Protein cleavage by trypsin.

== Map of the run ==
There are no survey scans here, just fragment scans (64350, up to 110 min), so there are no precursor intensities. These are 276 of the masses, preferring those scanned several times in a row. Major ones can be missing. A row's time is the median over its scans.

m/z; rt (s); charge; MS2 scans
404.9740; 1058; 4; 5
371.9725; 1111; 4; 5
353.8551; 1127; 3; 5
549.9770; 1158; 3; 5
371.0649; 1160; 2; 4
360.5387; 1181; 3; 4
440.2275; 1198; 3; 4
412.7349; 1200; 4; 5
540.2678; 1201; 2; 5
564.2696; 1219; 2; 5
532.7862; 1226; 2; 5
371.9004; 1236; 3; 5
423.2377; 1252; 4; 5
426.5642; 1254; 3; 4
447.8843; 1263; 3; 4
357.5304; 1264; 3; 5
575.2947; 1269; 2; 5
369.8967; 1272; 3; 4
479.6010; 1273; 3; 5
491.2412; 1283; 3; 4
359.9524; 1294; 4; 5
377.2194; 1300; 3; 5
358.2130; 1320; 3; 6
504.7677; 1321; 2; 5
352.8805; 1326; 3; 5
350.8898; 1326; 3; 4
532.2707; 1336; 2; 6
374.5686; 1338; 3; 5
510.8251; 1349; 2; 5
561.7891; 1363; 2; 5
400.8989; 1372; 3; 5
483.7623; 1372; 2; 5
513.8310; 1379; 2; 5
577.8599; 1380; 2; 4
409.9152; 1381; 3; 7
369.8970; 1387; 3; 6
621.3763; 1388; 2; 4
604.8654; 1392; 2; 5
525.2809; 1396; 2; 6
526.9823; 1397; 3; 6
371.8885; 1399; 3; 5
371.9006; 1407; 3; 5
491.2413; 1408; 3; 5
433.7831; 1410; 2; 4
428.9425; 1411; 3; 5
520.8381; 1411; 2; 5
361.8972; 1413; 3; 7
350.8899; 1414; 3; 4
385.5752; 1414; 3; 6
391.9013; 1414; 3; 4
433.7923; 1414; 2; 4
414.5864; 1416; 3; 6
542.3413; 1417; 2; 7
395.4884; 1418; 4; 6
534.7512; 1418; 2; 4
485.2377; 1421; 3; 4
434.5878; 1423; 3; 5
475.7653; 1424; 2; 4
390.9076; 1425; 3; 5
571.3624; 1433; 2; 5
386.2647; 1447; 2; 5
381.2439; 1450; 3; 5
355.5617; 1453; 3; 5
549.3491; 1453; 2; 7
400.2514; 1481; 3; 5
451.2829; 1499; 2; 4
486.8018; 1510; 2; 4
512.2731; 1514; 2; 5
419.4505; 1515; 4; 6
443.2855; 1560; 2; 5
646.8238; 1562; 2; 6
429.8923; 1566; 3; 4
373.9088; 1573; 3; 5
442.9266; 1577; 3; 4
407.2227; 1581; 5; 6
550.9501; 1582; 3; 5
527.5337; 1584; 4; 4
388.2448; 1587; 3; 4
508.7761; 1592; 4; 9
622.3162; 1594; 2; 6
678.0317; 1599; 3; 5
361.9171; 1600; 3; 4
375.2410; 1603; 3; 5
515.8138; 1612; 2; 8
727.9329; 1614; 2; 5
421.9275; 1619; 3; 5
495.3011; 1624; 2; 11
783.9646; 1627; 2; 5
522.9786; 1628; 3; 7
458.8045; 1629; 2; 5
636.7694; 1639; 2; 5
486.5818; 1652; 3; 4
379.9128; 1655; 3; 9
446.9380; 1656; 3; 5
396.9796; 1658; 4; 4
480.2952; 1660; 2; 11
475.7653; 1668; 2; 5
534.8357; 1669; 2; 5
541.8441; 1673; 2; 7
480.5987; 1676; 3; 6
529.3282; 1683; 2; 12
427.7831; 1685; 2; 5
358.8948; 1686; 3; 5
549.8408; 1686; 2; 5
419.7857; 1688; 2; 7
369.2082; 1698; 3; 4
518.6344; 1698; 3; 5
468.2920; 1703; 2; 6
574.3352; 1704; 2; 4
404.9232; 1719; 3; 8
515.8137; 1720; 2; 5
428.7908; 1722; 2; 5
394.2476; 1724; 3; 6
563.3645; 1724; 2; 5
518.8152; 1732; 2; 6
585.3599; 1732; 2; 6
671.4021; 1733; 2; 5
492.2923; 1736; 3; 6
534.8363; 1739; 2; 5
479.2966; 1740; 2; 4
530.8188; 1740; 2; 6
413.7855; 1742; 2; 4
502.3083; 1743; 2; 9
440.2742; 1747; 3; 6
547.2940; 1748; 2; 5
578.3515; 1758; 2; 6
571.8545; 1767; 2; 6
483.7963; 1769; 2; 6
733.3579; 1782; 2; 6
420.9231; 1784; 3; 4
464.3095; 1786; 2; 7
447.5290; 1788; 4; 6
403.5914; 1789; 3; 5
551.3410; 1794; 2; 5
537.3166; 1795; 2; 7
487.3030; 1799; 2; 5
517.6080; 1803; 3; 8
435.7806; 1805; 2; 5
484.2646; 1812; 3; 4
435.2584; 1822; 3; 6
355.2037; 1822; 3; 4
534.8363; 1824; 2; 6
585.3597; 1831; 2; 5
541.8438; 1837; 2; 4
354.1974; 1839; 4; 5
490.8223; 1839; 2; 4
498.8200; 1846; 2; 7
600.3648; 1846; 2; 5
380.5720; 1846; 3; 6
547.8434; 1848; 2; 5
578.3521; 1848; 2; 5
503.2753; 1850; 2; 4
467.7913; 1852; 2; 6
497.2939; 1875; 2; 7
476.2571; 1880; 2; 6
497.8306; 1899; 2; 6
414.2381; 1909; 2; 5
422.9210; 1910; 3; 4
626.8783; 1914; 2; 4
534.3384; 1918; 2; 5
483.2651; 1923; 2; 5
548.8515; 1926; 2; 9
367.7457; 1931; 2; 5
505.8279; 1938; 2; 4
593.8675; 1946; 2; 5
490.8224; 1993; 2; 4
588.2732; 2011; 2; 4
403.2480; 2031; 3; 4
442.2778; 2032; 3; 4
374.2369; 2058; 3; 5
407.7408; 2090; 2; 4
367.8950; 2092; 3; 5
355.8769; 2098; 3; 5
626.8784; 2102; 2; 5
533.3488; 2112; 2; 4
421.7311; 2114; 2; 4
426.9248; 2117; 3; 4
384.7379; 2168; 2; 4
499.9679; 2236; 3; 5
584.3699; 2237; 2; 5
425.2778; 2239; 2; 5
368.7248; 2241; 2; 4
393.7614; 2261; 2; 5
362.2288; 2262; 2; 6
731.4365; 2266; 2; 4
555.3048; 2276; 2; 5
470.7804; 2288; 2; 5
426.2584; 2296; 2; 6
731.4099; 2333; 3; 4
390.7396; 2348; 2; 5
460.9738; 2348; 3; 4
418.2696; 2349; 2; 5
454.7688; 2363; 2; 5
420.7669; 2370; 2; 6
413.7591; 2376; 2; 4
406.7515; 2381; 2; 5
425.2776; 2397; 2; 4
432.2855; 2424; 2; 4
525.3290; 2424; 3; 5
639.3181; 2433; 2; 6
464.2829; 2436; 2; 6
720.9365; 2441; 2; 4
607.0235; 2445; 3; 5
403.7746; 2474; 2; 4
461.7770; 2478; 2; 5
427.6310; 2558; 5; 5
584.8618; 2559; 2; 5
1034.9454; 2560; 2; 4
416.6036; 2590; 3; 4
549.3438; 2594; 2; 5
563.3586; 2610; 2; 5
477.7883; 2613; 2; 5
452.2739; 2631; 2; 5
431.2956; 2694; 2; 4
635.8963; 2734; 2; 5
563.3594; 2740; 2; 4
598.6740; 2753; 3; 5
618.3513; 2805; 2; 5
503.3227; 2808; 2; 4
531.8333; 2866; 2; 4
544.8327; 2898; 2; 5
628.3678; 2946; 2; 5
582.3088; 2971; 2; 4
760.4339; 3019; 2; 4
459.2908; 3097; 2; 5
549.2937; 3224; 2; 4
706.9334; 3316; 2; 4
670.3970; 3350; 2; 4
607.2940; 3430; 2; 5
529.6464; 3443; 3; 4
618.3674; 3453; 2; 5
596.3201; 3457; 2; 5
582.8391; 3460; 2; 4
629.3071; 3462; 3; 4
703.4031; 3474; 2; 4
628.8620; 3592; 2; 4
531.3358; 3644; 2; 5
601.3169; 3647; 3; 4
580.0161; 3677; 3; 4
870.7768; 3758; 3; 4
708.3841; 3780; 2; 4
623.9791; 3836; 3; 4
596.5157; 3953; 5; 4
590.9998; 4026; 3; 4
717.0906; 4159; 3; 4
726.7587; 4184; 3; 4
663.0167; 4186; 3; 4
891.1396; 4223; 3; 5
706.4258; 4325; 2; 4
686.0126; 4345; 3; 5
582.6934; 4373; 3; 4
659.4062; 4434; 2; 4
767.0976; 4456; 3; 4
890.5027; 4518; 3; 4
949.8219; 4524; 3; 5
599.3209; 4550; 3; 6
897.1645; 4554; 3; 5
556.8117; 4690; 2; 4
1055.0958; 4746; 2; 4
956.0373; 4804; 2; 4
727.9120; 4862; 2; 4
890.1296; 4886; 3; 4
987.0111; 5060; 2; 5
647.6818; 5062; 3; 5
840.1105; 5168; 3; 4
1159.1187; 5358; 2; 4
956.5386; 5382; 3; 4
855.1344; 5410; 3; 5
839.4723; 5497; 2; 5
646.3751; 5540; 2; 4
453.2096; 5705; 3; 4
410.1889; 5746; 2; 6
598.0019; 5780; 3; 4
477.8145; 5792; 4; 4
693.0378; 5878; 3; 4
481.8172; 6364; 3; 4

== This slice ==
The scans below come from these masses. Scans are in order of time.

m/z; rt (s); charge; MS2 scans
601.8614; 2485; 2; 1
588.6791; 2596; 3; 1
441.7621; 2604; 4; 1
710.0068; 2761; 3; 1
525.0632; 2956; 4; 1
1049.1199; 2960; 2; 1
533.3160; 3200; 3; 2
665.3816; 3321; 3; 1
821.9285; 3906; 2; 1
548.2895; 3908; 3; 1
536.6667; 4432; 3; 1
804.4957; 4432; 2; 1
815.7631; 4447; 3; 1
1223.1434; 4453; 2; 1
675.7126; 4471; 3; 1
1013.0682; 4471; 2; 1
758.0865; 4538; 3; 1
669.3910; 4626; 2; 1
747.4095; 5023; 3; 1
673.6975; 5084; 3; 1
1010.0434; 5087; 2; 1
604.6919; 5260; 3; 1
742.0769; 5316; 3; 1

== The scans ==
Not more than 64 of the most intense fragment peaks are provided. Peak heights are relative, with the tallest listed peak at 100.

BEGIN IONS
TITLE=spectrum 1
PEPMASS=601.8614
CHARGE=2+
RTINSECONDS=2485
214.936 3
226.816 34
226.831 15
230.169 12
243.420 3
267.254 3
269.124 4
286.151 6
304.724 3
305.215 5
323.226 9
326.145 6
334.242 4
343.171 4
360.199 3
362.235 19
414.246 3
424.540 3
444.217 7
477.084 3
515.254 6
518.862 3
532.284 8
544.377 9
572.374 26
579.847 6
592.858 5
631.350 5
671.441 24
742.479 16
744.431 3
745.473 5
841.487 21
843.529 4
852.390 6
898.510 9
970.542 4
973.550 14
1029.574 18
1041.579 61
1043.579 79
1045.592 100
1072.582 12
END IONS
Fragment assignments:
* 360.199 = y3 +GQR
* 532.284 = y5 +AT
* 631.350 = y6 +V
* 744.431 = y7 +I
* 841.487 = y8 +P
* 362.235 = b1 +(tmtpro)-G
* 572.374 = b3 +PI
* 671.441 = b4 +V
* 742.479 = b5 +A
* 843.529 = b6 +T
* 286.151 = y2-NH3
* 343.171 = y3-NH3
* 444.217 = y4-NH3
* 515.254 = y5-NH3
* 334.242 = a1
* 544.377 = a3
* 592.858 = precursor-H2O++
* 305.215 = cleaved tag
Candidate sequences:
- (tmtpro)-GPIVATGQR (confidence 99%)

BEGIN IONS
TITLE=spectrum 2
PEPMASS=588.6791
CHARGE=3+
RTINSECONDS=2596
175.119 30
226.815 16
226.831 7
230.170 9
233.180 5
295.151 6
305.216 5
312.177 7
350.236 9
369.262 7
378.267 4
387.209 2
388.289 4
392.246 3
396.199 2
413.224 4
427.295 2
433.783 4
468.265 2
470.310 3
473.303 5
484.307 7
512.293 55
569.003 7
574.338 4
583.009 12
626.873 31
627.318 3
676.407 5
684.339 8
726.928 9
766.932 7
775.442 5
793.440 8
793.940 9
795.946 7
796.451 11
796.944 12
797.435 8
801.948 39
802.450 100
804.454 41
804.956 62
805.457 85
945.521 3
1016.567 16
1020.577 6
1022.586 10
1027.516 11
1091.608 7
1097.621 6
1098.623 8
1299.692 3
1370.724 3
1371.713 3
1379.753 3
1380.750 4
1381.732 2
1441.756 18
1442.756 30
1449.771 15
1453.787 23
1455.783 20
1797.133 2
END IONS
Fragment assignments:
* 175.119 = y1 +R
* 312.177 = y2 +H
* 413.224 = y3 +T
* 512.293 = y4 +V
* 627.318 = y5 +D
* 684.339 = y6 +G
* 1027.516 = y9 +ETL
* 369.262 = b1++ +(tmtpro)-K(tmtpro)
* 433.783 = b2++ +E
* 484.307 = b3++ +T
* 626.873 = b6++ +LGD
* 676.407 = b7++ +V
* 726.928 = b8++ +T
* 295.151 = y2-NH3
* 396.199 = y3-NH3
* 583.009 = precursor-NH3+++
* 305.216 = cleaved tag
Candidate sequences:
- (tmtpro)-K(tmtpro)ETLGDVTHR (confidence 99%)

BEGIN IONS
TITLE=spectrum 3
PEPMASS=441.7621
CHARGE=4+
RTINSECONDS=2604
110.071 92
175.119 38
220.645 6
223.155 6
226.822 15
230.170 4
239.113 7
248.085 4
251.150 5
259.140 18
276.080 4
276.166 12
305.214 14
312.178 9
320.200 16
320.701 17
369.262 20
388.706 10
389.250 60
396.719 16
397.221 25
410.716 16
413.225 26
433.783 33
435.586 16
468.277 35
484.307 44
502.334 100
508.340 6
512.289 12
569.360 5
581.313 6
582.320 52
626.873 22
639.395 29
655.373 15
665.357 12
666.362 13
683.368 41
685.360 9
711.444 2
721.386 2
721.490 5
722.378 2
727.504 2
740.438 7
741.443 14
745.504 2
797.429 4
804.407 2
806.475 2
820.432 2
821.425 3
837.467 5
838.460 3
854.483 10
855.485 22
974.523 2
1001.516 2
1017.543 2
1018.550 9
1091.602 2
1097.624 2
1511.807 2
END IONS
Same neutral mass as scan 2, in a different charge state and at about the same time. The peaks in common include that scan's b1++, b2++, b3++, b6++, y1, y2, y3 and y4.
Fragment assignments:
* 175.119 = y1 +R
* 312.178 = y2 +H
* 413.225 = y3 +T
* 512.289 = y4 +V
* 797.429 = y7 +LGD
* 369.262 = b1++ +(tmtpro)-K(tmtpro)
* 433.783 = b2++ +E
* 484.307 = b3++ +T
* 569.360 = b5++ +LG
* 626.873 = b6++ +D
* 110.071 = H immonium
* 305.214 = cleaved tag
Candidate sequences:
- (tmtpro)-K(tmtpro)ETLGDVTHR (confidence 99%)
Looks chimeric with: (tmtpro)-YNTHLITR (3+, m/z 441.26): y2 276.166, y3 389.250, y4 502.334, b2 582.320, y5 639.395, b3 683.368, y6 740.438, b4 820.432, y7 854.483

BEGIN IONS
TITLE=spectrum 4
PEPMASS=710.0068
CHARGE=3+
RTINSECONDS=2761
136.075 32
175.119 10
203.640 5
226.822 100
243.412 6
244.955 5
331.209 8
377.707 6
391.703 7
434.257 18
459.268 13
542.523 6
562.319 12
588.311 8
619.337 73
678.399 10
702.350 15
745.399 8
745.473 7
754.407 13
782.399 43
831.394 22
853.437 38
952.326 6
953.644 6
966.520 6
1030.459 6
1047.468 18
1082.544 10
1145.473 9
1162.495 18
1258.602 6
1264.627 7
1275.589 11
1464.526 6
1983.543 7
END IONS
Fragment assignments:
* 175.119 = y1 +R
* 331.209 = y3 +GV
* 459.268 = y4 +Q
* 588.311 = y5 +E
* 702.350 = y6 +N
* 831.394 = y7 +E
* 1047.468 = y9 +SE
* 1162.495 = y10 +D
* 1275.589 = y11 +L
* 434.257 = b1 +(tmtpro)-E
* 562.319 = b2 +Q
* 619.337 = b3 +G
* 782.399 = b4 +Y
* 853.437 = b5 +A
* 966.520 = b6 +L
* 1145.473 = y10-NH3
* 754.407 = a4
* 136.075 = Y immonium
Candidate sequences:
- (tmtpro)-EQGYALDSEENEQGVR (confidence 99%)

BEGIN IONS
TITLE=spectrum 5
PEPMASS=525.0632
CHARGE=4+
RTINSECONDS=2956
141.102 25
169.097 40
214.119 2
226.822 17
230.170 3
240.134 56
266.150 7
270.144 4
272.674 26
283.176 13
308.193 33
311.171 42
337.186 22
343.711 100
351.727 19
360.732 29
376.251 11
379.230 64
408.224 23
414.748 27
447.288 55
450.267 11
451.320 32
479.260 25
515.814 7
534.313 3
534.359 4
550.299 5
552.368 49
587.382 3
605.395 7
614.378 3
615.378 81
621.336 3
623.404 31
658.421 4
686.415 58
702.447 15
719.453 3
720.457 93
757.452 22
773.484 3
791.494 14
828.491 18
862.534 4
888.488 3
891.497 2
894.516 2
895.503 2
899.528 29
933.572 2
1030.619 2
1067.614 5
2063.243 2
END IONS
Fragment assignments:
* 451.320 = y1 +K(tmtpro)
* 552.368 = y2 +T
* 623.404 = y3 +A
* 720.457 = y4 +P
* 360.732 = y4++
* 791.494 = y5 +A
* 862.534 = y6 +A
* 933.572 = y7 +A
* 1030.619 = y8 +P
* 515.814 = y8++
* 376.251 = b1 +(tmtpro)-A
* 447.288 = b2 +A
* 615.378 = b4 +PA
* 686.415 = b5 +A
* 757.452 = b6 +A
* 828.491 = b7 +A
* 899.528 = b8 +A
* 1067.614 = b10 +PA
* 534.359 = y2-H2O
* 605.395 = y3-H2O
* 702.447 = y4-H2O
* 351.727 = y4-H2O++
* 773.484 = y5-H2O
* 587.382 = a4
* 658.421 = a5
* 141.102 = internal AP-CO
* 169.097 = internal AP
* 214.119 = internal AAA
* 240.134 = internal APA
* 266.150 = internal PAP
* 270.144 = internal PAT
* 311.171 = internal APAA
* 337.186 = internal APAP
* 408.224 = internal PAPAA
* 479.260 = internal PAPAAA
Candidate sequences:
- (tmtpro)-AAPAAAAAPAPAAAPATK(tmtpro) (confidence 99%)

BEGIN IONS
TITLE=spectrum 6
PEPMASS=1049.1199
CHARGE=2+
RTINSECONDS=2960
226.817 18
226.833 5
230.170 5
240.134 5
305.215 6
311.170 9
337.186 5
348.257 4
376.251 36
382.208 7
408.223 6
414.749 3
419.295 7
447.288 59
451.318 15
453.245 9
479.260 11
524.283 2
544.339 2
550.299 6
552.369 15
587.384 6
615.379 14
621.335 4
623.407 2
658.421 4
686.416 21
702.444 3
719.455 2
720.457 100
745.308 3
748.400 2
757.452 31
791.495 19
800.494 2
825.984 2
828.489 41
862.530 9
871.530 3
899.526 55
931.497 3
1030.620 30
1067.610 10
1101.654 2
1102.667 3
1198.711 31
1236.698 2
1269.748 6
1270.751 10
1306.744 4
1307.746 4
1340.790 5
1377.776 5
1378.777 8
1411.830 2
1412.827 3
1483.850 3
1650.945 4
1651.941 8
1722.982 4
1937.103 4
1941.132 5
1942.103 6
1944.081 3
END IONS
Same neutral mass as scan 5, in a different charge state and at about the same time. The peaks in common include that scan's b10, y1, y2, y3, y4, y5, y6 and y8.
Fragment assignments:
* 451.318 = y1 +K(tmtpro)
* 552.369 = y2 +T
* 623.407 = y3 +A
* 720.457 = y4 +P
* 791.495 = y5 +A
* 862.530 = y6 +A
* 1030.620 = y8 +PA
* 1101.654 = y9 +A
* 1198.711 = y10 +P
* 1269.748 = y11 +A
* 1340.790 = y12 +A
* 1411.830 = y13 +A
* 1650.945 = y16 +PAA
* 825.984 = y16++
* 376.251 = b1 +(tmtpro)-A
* 447.288 = b2 +A
* 544.339 = b3 +P
* 615.379 = b4 +A
* 686.416 = b5 +A
* 757.452 = b6 +A
* 828.489 = b7 +A
* 899.526 = b8 +A
* 1067.610 = b10 +PA
* 1306.744 = b13 +PAA
* 1377.776 = b14 +A
* 702.444 = y4-H2O
* 348.257 = a1
* 419.295 = a2
* 587.384 = a4
* 658.421 = a5
* 800.494 = a7
* 871.530 = a8
* 240.134 = internal APA
* 311.170 = internal APAA
* 337.186 = internal APAP
* 382.208 = internal PAAAA
* 408.223 = internal PAPAA
* 453.245 = internal PAAAAA
* 479.260 = internal PAPAAA
* 305.215 = cleaved tag
* 1270.751 = y11 isotope
* 1307.746 = b13 isotope
* 1378.777 = b14 isotope
* 1412.827 = y13 isotope
Candidate sequences:
- (tmtpro)-AAPAAAAAPAPAAAPATK(tmtpro) (confidence 99%)

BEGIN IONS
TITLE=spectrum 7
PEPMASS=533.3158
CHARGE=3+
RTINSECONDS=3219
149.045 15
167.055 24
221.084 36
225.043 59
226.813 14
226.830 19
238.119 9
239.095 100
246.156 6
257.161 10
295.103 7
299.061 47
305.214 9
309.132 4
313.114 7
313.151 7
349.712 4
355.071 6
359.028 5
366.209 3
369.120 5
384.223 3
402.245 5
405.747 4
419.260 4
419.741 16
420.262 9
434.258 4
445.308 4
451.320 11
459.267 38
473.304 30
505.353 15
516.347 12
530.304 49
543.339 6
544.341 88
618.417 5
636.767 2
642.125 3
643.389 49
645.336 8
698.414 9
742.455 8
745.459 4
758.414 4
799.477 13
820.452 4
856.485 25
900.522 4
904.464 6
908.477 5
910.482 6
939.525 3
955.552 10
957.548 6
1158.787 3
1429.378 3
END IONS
Fragment assignments:
* 402.245 = y4
* 459.267 = y5 +G
* 530.304 = y6 +A
* 643.389 = y7 +I
* 742.455 = y8 +V
* 900.522 = y10 +TG
* 957.548 = y11 +G
* 473.304 = b2 +(tmtpro)-PA
* 544.341 = b3 +A
* 698.414 = b5 +PG
* 856.485 = b7 +TG
* 955.552 = b8 +V
* 257.161 = y2-NH3
* 445.308 = a2
* 516.347 = a3
* 799.477 = precursor++
* 313.151 = internal PGTG
* 305.214 = cleaved tag
Candidate sequences:
- (tmtpro)-PAAPGTGVIAGGAVR (confidence 99%)

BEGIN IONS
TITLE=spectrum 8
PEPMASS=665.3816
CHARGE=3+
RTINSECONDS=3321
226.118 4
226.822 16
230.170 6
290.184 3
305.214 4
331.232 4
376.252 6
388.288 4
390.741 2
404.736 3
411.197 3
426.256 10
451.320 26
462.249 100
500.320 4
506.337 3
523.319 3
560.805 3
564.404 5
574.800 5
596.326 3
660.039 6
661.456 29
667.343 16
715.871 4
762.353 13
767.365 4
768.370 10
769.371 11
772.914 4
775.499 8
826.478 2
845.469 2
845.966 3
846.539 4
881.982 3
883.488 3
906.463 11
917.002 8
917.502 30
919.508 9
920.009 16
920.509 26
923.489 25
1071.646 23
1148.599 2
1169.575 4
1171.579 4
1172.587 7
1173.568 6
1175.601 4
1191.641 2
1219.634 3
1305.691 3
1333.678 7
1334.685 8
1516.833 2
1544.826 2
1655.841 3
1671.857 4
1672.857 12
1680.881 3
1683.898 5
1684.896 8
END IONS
Fragment assignments:
* 451.320 = y1 +K(tmtpro)
* 564.404 = y2 +L
* 661.456 = y3 +P
* 331.232 = y3++
* 775.499 = y4 +N
* 846.539 = y5 +A
* 1071.646 = y7 +PQ
* 376.252 = b1 +(tmtpro)-A
* 523.319 = b2 +F
* 404.736 = b4++ +RE
* 923.489 = b5 +D
* 462.249 = b5++
* 1148.599 = b7 +PQ
* 574.800 = b7++
* 1219.634 = b8 +A
* 1333.678 = b9 +N
* 667.343 = b9++
* 715.871 = b10++ +P
* 906.463 = b5-NH3
* 1191.641 = a8
* 1305.691 = a9
* 226.118 = internal PQ
* 411.197 = internal PQAN
* 305.214 = cleaved tag
* 1334.685 = b9 isotope
Candidate sequences:
- (tmtpro)-AFREDPQANPLK(tmtpro) (confidence 99%)

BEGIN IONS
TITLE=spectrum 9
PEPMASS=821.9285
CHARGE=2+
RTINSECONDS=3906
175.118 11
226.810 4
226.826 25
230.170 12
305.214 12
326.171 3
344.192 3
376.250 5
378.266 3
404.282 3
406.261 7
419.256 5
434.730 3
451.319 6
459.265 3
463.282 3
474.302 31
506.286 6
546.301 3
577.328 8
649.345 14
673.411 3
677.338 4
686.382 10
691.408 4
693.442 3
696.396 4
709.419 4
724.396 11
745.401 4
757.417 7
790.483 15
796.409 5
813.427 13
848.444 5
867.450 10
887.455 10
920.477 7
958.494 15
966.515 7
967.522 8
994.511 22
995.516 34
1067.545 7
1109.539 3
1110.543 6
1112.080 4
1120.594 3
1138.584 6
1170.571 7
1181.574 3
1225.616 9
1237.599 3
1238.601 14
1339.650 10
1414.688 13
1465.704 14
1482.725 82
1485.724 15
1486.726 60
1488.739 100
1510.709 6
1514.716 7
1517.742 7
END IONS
Fragment assignments:
* 175.118 = y1 +R
* 459.265 = y5
* 546.301 = y6 +S
* 677.338 = y7 +M
* 994.511 = y10 +FAV
* 1109.539 = y11 +D
* 1237.599 = y13 +GA
* 406.261 = b1 +(tmtpro)-T
* 463.282 = b2 +G
* 649.345 = b4 +AD
* 796.409 = b5 +F
* 867.450 = b6 +A
* 966.515 = b7 +V
* 378.266 = a1
* 305.214 = cleaved tag
* 967.522 = b7 isotope
Candidate sequences:
- (tmtpro)-TGADFAVMSGGGIR (confidence 90%)

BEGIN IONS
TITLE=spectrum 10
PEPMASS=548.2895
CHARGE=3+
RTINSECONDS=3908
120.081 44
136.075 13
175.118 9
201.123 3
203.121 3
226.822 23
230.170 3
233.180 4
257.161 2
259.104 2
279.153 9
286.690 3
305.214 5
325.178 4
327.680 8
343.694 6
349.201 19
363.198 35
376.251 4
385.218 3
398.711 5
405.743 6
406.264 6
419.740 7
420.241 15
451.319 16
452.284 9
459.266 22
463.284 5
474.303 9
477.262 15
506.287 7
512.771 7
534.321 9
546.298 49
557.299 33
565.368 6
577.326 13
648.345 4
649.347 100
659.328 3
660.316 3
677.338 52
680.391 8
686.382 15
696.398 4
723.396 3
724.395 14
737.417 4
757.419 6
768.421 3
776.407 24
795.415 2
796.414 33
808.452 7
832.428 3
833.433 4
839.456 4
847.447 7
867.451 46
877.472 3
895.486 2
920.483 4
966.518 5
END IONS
Same neutral mass as scan 9, at another charge and at about the same time. Recurring here: scan 9's b4, b5, b6, b7, y1, y5, y6 and y7.
Fragment assignments:
* 175.118 = y1 +R
* 459.266 = y5
* 546.298 = y6 +S
* 677.338 = y7 +M
* 776.407 = y8 +V
* 847.447 = y9 +A
* 406.264 = b1 +(tmtpro)-T
* 463.284 = b2 +G
* 534.321 = b3 +A
* 649.347 = b4 +D
* 796.414 = b5 +F
* 867.451 = b6 +A
* 966.518 = b7 +V
* 385.218 = y4-NH3
* 659.328 = y7-H2O
* 660.316 = y7-NH3
* 768.421 = a5
* 839.456 = a6
* 259.104 = internal SGGG
* 120.081 = F immonium
* 305.214 = cleaved tag
Candidate sequences:
- (tmtpro)-TGADFAVMSGGGIR (confidence 99%)

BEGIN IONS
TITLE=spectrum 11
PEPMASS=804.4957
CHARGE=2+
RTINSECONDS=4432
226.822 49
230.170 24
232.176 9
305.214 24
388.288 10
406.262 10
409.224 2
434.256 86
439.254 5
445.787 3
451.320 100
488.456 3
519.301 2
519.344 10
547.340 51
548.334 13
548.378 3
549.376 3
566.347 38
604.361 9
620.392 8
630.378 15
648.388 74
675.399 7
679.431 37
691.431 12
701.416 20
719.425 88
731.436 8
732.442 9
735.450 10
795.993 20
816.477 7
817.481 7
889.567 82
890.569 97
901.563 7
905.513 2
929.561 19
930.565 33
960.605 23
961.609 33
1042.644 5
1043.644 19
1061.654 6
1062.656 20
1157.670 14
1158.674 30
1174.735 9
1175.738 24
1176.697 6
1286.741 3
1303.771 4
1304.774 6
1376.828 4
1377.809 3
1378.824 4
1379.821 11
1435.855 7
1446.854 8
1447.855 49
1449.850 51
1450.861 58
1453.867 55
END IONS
Fragment assignments:
* 451.320 = y1 +K(tmtpro)
* 566.347 = y2 +D
* 679.431 = y3 +L
* 889.567 = y5 +PI
* 960.605 = y6 +A
* 1061.654 = y7 +T
* 1174.735 = y8 +L
* 434.256 = b1 +(tmtpro)-E
* 547.340 = b2 +L
* 648.388 = b3 +T
* 719.425 = b4 +A
* 816.477 = b5 +P
* 929.561 = b6 +I
* 1042.644 = b7 +L
* 1157.670 = b8 +D
* 548.334 = y2-H2O
* 1043.644 = y7-H2O
* 630.378 = b3-H2O
* 701.416 = b4-H2O
* 406.262 = a1
* 519.344 = a2
* 620.392 = a3
* 691.431 = a4
* 901.563 = a6
* 439.254 = internal PILD
* 305.214 = cleaved tag
* 817.481 = b5 isotope
Candidate sequences:
- (tmtpro)-ELTAPILDK(tmtpro) (confidence 99%)

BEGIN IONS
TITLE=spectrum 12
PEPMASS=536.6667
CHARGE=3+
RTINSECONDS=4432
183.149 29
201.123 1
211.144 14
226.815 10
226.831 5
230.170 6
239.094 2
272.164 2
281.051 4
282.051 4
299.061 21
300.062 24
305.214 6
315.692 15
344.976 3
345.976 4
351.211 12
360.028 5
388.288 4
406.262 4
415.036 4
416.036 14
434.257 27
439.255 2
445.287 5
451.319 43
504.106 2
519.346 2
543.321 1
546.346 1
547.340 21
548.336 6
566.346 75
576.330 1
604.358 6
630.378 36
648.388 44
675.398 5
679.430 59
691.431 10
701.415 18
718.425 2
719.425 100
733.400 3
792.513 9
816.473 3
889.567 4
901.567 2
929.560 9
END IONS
Same neutral mass as scan 11, in a different charge state and at about the same time. The peaks in common include that scan's b3, b4, b5, b6, y1, y2, y3 and y5.
Fragment assignments:
* 451.319 = y1 +K(tmtpro)
* 566.346 = y2 +D
* 679.430 = y3 +L
* 792.513 = y4 +I
* 889.567 = y5 +P
* 445.287 = y5++
* 434.257 = b1 +(tmtpro)-E
* 547.340 = b2 +L
* 648.388 = b3 +T
* 719.425 = b4 +A
* 816.473 = b5 +P
* 929.560 = b6 +I
* 548.336 = y2-H2O
* 630.378 = b3-H2O
* 701.415 = b4-H2O
* 406.262 = a1
* 519.346 = a2
* 691.431 = a4
* 901.567 = a6
* 183.149 = internal PI-CO
* 211.144 = internal PI
* 439.255 = internal PILD
* 305.214 = cleaved tag
Candidate sequences:
- (tmtpro)-ELTAPILDK(tmtpro) (confidence 99%)

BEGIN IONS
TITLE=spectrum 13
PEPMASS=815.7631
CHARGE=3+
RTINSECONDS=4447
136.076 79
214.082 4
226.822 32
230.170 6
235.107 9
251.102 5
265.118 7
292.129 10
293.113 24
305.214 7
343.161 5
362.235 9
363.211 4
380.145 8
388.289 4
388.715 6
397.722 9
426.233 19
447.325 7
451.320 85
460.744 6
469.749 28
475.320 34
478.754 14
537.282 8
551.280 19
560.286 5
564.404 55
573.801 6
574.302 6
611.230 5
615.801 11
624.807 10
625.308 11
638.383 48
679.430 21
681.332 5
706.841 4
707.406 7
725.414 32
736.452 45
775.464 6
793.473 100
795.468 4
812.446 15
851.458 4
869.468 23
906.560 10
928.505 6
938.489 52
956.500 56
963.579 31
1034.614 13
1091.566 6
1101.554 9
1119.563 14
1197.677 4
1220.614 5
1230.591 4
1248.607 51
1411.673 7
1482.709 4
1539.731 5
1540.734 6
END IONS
Fragment assignments:
* 451.320 = y1 +K(tmtpro)
* 564.404 = y2 +L
* 679.430 = y3 +D
* 736.452 = y4 +G
* 793.473 = y5 +G
* 906.560 = y6 +L
* 963.579 = y7 +G
* 1034.614 = y8 +A
* 1197.677 = y9 +Y
* 362.235 = b1 +(tmtpro)-G
* 475.320 = b2 +I
* 638.383 = b3 +Y
* 725.414 = b4 +S
* 812.446 = b5 +S
* 869.468 = b6 +G
* 956.500 = b7 +S
* 1119.563 = b8 +Y
* 1248.607 = b9 +E
* 1411.673 = b10 +Y
* 1482.709 = b11 +A
* 1539.731 = b12 +G
* 775.464 = y5-H2O
* 707.406 = b4-H2O
* 851.458 = b6-H2O
* 938.489 = b7-H2O
* 1101.554 = b8-H2O
* 1230.591 = b9-H2O
* 447.325 = a2
* 928.505 = a7
* 1091.566 = a8
* 1220.614 = a9
* 235.107 = internal YA
* 251.102 = internal YS
* 265.118 = internal YE-CO
* 292.129 = internal YAG
* 293.113 = internal YE
* 343.161 = internal LGGD
* 380.145 = internal SYE
* 136.076 = Y immonium
* 305.214 = cleaved tag
* 1540.734 = b12 isotope
Candidate sequences:
- (tmtpro)-GIYSSGSYEYAGLGGDLK(tmtpro) (confidence 99%)

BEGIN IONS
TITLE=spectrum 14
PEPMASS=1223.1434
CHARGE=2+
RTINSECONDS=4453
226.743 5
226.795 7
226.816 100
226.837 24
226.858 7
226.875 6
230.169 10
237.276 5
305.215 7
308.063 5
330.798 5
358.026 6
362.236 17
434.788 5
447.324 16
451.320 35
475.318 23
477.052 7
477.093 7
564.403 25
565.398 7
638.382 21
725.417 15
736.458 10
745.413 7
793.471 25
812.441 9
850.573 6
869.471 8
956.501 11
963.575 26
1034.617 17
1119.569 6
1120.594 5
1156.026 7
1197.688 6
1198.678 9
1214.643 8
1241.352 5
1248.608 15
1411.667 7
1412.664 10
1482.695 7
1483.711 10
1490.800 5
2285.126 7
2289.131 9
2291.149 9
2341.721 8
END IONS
The same neutral mass as scan 13, in a different charge state and at about the same time. Shared peaks include scan 13's b11, y1, y2, y4, y5, y7, y8 and y9.
Fragment assignments:
* 451.320 = y1 +K(tmtpro)
* 564.403 = y2 +L
* 736.458 = y4 +GD
* 793.471 = y5 +G
* 963.575 = y7 +GL
* 1034.617 = y8 +A
* 1197.688 = y9 +Y
* 362.236 = b1 +(tmtpro)-G
* 475.318 = b2 +I
* 638.382 = b3 +Y
* 725.417 = b4 +S
* 812.441 = b5 +S
* 869.471 = b6 +G
* 956.501 = b7 +S
* 1119.569 = b8 +Y
* 1248.608 = b9 +E
* 1411.667 = b10 +Y
* 1482.695 = b11 +A
* 447.324 = a2
* 1214.643 = precursor-NH3++
* 305.215 = cleaved tag
* 1412.664 = b10 isotope
Candidate sequences:
- (tmtpro)-GIYSSGSYEYAGLGGDLK(tmtpro) (confidence 99%)

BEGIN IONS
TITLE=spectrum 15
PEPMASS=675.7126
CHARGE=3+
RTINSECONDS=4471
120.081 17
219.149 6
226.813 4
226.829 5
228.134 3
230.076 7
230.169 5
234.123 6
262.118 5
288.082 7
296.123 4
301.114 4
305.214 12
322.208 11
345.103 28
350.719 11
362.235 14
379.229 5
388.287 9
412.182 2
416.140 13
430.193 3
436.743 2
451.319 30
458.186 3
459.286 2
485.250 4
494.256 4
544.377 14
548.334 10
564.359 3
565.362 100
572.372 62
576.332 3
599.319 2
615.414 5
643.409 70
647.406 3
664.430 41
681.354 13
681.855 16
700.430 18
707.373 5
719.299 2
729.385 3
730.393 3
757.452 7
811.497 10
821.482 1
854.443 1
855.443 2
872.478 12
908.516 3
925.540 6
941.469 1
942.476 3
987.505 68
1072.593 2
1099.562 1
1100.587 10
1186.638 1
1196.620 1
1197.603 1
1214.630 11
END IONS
Fragment assignments:
* 451.319 = y1 +K(tmtpro)
* 565.362 = y2 +N
* 664.430 = y3 +V
* 811.497 = y4 +F
* 925.540 = y5 +N
* 362.235 = b1 +(tmtpro)-G
* 459.286 = b2 +P
* 572.372 = b3 +L
* 643.409 = b4 +A
* 700.430 = b5 +G
* 757.452 = b6 +G
* 872.478 = b7 +D
* 987.505 = b8 +D
* 1100.587 = b9 +L
* 1214.630 = b10 +N
* 548.334 = y2-NH3
* 647.406 = y3-NH3
* 908.516 = y5-NH3
* 1196.620 = b10-H2O
* 1197.603 = b10-NH3
* 544.377 = a3
* 615.414 = a4
* 1072.593 = a9
* 1186.638 = a10
* 228.134 = internal LN
* 230.076 = internal GGD
* 234.123 = internal NF-CO
* 262.118 = internal NF
* 288.082 = internal GDD
* 301.114 = internal AGGD
* 345.103 = internal GGDD
* 458.186 = internal DDLN
* 120.081 = F immonium
* 305.214 = cleaved tag
Candidate sequences:
- (tmtpro)-GPLAGGDDLNFVNK(tmtpro) (confidence 99%)

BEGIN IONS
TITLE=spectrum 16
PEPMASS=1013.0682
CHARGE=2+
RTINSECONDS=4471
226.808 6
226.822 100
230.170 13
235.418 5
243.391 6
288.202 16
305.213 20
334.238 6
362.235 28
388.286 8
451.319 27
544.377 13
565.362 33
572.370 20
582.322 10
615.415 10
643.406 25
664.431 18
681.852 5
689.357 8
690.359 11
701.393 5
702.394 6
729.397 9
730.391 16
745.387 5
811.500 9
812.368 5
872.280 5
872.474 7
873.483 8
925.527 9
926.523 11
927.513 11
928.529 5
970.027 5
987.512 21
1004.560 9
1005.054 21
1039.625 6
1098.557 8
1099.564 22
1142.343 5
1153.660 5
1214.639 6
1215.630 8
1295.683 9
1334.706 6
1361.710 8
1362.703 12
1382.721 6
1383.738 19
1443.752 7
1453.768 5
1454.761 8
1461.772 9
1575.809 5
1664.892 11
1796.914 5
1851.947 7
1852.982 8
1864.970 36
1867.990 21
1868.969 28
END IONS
The same neutral mass as scan 15, at another charge and at about the same time. Recurring here: that scan's b7, b8, b10, y1, y2, y3, y4 and y5.
Fragment assignments:
* 451.319 = y1 +K(tmtpro)
* 565.362 = y2 +N
* 664.431 = y3 +V
* 811.500 = y4 +F
* 925.527 = y5 +N
* 1153.660 = y7 +DL
* 1382.721 = y10 +GGD
* 1453.768 = y11 +A
* 362.235 = b1 +(tmtpro)-G
* 572.370 = b3 +PL
* 643.406 = b4 +A
* 872.474 = b7 +GGD
* 987.512 = b8 +D
* 1214.639 = b10 +LN
* 1361.710 = b11 +F
* 1443.752 = b12-NH3
* 334.238 = a1
* 544.377 = a3
* 615.415 = a4
* 1004.560 = precursor-NH3++
* 305.213 = cleaved tag
* 873.483 = b7 isotope
* 1362.703 = b11 isotope
* 1454.761 = y11 isotope
Candidate sequences:
- (tmtpro)-GPLAGGDDLNFVNK(tmtpro) (confidence 99%)

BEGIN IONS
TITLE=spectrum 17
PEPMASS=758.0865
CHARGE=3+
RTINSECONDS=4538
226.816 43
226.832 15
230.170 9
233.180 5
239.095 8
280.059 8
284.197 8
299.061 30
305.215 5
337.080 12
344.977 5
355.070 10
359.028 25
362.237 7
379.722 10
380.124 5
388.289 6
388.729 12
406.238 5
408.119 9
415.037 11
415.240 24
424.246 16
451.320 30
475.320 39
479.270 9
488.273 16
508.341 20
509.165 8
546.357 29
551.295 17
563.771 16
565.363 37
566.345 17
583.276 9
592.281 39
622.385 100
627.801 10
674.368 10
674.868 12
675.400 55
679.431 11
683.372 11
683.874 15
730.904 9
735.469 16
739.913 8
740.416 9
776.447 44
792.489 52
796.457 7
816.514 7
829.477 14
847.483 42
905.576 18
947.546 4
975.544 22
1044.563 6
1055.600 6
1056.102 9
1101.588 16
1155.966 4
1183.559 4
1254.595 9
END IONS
Fragment assignments:
* 451.320 = y1 +K(tmtpro)
* 508.341 = y2 +G
* 565.363 = y3 +G
* 622.385 = y4 +G
* 735.469 = y5 +I
* 792.489 = y6 +G
* 905.576 = y7 +L
* 362.237 = b1 +(tmtpro)-G
* 475.320 = b2 +I
* 546.357 = b3 +A
* 675.400 = b4 +E
* 776.447 = b5 +T
* 847.483 = b6 +A
* 975.544 = b7 +Q
* 1183.559 = b9 +C(triox)G
* 1254.595 = b10 +A
* 829.477 = b6-H2O
* 947.546 = a7
* 280.059 = internal QC(triox)
* 284.197 = internal ILG
* 337.080 = internal QC(triox)G
* 408.119 = internal AQC(triox)G
* 305.215 = cleaved tag
Candidate sequences:
- (tmtpro)-GIAETAQC(triox)GAILGIGGGK(tmtpro) (confidence 90%)

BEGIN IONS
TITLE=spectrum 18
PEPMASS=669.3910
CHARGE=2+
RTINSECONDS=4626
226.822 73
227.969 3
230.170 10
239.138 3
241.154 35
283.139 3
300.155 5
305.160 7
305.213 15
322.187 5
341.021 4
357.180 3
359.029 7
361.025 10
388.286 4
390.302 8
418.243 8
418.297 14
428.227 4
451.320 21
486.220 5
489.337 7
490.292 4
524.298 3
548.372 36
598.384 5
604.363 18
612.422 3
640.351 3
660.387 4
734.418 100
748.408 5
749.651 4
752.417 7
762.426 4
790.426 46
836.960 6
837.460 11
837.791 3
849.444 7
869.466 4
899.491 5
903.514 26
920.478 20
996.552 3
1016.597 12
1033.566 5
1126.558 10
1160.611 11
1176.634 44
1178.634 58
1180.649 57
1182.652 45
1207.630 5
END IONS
Fragment assignments:
* 322.187 = y2 +FR
* 734.418 = y6
* 849.444 = y7 +D
* 920.478 = y8 +A
* 418.297 = b1 +(tmtpro)-L
* 489.337 = b2 +A
* 604.363 = b3 +D
* 790.426 = b5 +GE
* 903.514 = b6 +I
* 1016.597 = b7 +L
* 305.160 = y2-NH3
* 418.243 = y3-NH3
* 390.302 = a1
* 762.426 = a5
* 660.387 = precursor-H2O++
* 300.155 = internal GEI
* 305.213 = cleaved tag
Candidate sequences:
- (tmtpro)-LADGEILFR (confidence 99%)

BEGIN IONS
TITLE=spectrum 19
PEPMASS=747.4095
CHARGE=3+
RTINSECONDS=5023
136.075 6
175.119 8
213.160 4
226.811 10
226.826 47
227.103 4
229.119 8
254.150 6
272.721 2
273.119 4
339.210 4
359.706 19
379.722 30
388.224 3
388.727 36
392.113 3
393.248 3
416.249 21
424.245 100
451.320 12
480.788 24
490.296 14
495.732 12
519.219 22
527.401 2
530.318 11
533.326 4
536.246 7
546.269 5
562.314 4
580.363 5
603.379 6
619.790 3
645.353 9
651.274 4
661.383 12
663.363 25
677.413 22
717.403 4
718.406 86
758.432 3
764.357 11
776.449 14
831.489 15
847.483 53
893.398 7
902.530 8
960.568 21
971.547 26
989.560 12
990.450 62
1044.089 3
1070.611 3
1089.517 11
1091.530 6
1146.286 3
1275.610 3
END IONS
Fragment assignments:
* 451.320 = y1 +K(tmtpro)
* 580.363 = y2 +E
* 677.413 = y3 +P
* 339.210 = y3++
* 533.326 = b2 +(tmtpro)-LD
* 661.383 = b3 +Q
* 1091.530 = b6 +WDE
Candidate sequences:
- (tmtpro)-LDQWDEM(ox)VLLPEK(tmtpro) (confidence 90%)

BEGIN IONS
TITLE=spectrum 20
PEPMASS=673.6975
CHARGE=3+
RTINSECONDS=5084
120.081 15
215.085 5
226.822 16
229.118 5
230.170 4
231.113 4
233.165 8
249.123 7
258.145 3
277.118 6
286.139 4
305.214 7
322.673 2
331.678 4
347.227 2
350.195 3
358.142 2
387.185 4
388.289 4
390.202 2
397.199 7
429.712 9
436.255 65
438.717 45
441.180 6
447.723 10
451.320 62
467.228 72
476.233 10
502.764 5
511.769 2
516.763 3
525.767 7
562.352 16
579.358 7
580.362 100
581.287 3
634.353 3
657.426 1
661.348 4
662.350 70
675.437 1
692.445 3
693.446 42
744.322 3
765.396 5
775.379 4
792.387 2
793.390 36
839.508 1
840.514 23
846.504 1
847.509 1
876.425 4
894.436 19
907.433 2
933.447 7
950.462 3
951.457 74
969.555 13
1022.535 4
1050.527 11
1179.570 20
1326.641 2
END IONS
Fragment assignments:
* 451.320 = y1 +K(tmtpro)
* 580.362 = y2 +E
* 693.446 = y3 +L
* 347.227 = y3++
* 840.514 = y4 +F
* 969.555 = y5 +E
* 436.255 = b1 +(tmtpro)-M
* 662.350 = b3 +PE
* 793.390 = b4 +M
* 894.436 = b5 +T
* 951.457 = b6 +G
* 1050.527 = b7 +V
* 1179.570 = b8 +E
* 1326.641 = b9 +F
* 562.352 = y2-H2O
* 675.437 = y3-H2O
* 775.379 = b4-H2O
* 876.425 = b5-H2O
* 933.447 = b6-H2O
* 634.353 = a3
* 765.396 = a4
* 1022.535 = a7
* 229.118 = internal VE
* 249.123 = internal EF-CO
* 258.145 = internal TGV
* 277.118 = internal EF
* 286.139 = internal GVE
* 358.142 = internal PEM
* 387.185 = internal TGVE
* 390.202 = internal EFL
* 120.081 = F immonium
* 305.214 = cleaved tag
Candidate sequences:
- (tmtpro)-MPEMTGVEFLEK(tmtpro) (confidence 99%)

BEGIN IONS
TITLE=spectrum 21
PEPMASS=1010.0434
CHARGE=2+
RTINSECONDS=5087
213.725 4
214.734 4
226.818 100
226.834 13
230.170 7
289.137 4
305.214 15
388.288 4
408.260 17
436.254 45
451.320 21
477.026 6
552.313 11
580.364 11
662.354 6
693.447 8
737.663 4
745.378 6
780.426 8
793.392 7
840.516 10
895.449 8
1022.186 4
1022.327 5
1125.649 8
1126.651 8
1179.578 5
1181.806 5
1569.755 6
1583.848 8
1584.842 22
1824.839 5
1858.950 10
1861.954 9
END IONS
The same neutral mass as scan 20, at another charge and at about the same time. Shared peaks include scan 20's b1, b3, b4, b8, y1, y2, y3 and y4.
Fragment assignments:
* 451.320 = y1 +K(tmtpro)
* 580.364 = y2 +E
* 693.447 = y3 +L
* 840.516 = y4 +F
* 1125.649 = y7 +GVE
* 1583.848 = y11
* 436.254 = b1 +(tmtpro)-M
* 662.354 = b3 +PE
* 793.392 = b4 +M
* 1179.578 = b8
* 408.260 = a1
* 305.214 = cleaved tag
* 1126.651 = y7 isotope
Candidate sequences:
- (tmtpro)-MPEMTGVEFLEK(tmtpro) (confidence 99%)

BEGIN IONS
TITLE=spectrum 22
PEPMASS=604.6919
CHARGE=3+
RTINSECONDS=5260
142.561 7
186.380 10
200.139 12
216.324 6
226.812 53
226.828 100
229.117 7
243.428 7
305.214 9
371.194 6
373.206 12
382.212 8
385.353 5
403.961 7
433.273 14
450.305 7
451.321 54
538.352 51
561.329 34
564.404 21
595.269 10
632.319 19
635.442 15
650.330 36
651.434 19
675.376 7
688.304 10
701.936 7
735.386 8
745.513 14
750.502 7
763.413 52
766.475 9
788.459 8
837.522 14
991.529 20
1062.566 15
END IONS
Fragment assignments:
* 451.321 = y1 +K(tmtpro)
* 538.352 = y2 +S
* 651.434 = y3 +L
* 750.502 = y4 +V
* 650.330 = b3 +(tmtpro)-DET
* 763.413 = b4 +I
* 991.529 = b6 +LD
* 1062.566 = b7 +A
* 632.319 = b3-H2O
* 305.214 = cleaved tag
Candidate sequences:
- (tmtpro)-DETILDAVLSK(tmtpro) (confidence 99%)

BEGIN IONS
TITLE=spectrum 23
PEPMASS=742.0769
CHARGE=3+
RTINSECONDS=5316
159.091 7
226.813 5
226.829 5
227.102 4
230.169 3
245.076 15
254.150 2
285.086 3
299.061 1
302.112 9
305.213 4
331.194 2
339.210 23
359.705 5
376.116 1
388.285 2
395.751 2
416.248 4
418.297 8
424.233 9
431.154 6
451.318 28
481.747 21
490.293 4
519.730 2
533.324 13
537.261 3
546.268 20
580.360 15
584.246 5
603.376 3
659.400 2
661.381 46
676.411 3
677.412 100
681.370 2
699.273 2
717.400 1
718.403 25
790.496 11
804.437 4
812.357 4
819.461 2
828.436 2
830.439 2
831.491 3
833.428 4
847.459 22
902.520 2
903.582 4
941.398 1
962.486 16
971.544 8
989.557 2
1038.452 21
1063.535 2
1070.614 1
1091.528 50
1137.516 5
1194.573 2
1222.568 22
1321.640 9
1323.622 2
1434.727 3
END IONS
Relative to scan 19, this peptide measures about 16.00 Da lighter. Shared peaks include scan 19's b2, b3, b6, y1, y2, y3 and y3++.
Fragment assignments:
* 451.318 = y1 +K(tmtpro)
* 580.360 = y2 +E
* 677.412 = y3 +P
* 339.210 = y3++
* 790.496 = y4 +L
* 395.751 = y4++
* 903.582 = y5 +L
* 418.297 = b1 +(tmtpro)-L
* 533.324 = b2 +D
* 661.381 = b3 +Q
* 847.459 = b4 +W
* 962.486 = b5 +D
* 1091.528 = b6 +E
* 1222.568 = b7 +M
* 1321.640 = b8 +V
* 1434.727 = b9 +L
* 659.400 = y3-H2O
* 830.439 = b4-NH3
* 819.461 = a4
* 1063.535 = a6
* 1194.573 = a7
* 227.102 = internal PE
* 245.076 = internal DE
* 302.112 = internal WD
* 376.116 = internal DEM
* 431.154 = internal WDE
* 159.091 = W immonium
* 305.213 = cleaved tag
Candidate sequences:
- (tmtpro)-LDQWDEMVLLPEK(tmtpro) (confidence 99%)
Looks chimeric with: (tmtpro)-ANLDLASVVPELDMYDR (3+, m/z 742.39): b2 490.293, y4 584.246, b3 603.376, y5 699.273, b4 718.403, y6 812.357, b5 831.491, b6 902.520, y7 941.398, b7 989.557, y8 1038.452, y9 1137.516, y11 1323.622

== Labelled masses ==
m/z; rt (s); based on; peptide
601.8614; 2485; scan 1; (tmtpro)-GPIVATGQR
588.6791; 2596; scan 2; (tmtpro)-K(tmtpro)ETLGDVTHR
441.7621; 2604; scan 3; (tmtpro)-K(tmtpro)ETLGDVTHR
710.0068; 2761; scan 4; (tmtpro)-EQGYALDSEENEQGVR
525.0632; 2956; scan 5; (tmtpro)-AAPAAAAAPAPAAAPATK(tmtpro)
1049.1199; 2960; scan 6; (tmtpro)-AAPAAAAAPAPAAAPATK(tmtpro)
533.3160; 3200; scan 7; (tmtpro)-PAAPGTGVIAGGAVR
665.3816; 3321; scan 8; (tmtpro)-AFREDPQANPLK(tmtpro)
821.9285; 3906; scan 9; (tmtpro)-TGADFAVMSGGGIR
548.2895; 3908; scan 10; (tmtpro)-TGADFAVMSGGGIR
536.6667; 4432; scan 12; (tmtpro)-ELTAPILDK(tmtpro)
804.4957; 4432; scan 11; (tmtpro)-ELTAPILDK(tmtpro)
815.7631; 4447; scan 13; (tmtpro)-GIYSSGSYEYAGLGGDLK(tmtpro)
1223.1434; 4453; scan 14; (tmtpro)-GIYSSGSYEYAGLGGDLK(tmtpro)
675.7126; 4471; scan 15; (tmtpro)-GPLAGGDDLNFVNK(tmtpro)
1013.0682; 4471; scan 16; (tmtpro)-GPLAGGDDLNFVNK(tmtpro)
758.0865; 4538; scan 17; (tmtpro)-GIAETAQC(triox)GAILGIGGGK(tmtpro)
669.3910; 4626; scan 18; (tmtpro)-LADGEILFR
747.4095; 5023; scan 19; (tmtpro)-LDQWDEM(ox)VLLPEK(tmtpro)
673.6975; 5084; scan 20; (tmtpro)-MPEMTGVEFLEK(tmtpro)
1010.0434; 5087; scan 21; (tmtpro)-MPEMTGVEFLEK(tmtpro)
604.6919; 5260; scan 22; (tmtpro)-DETILDAVLSK(tmtpro)
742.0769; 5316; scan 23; (tmtpro)-LDQWDEMVLLPEK(tmtpro)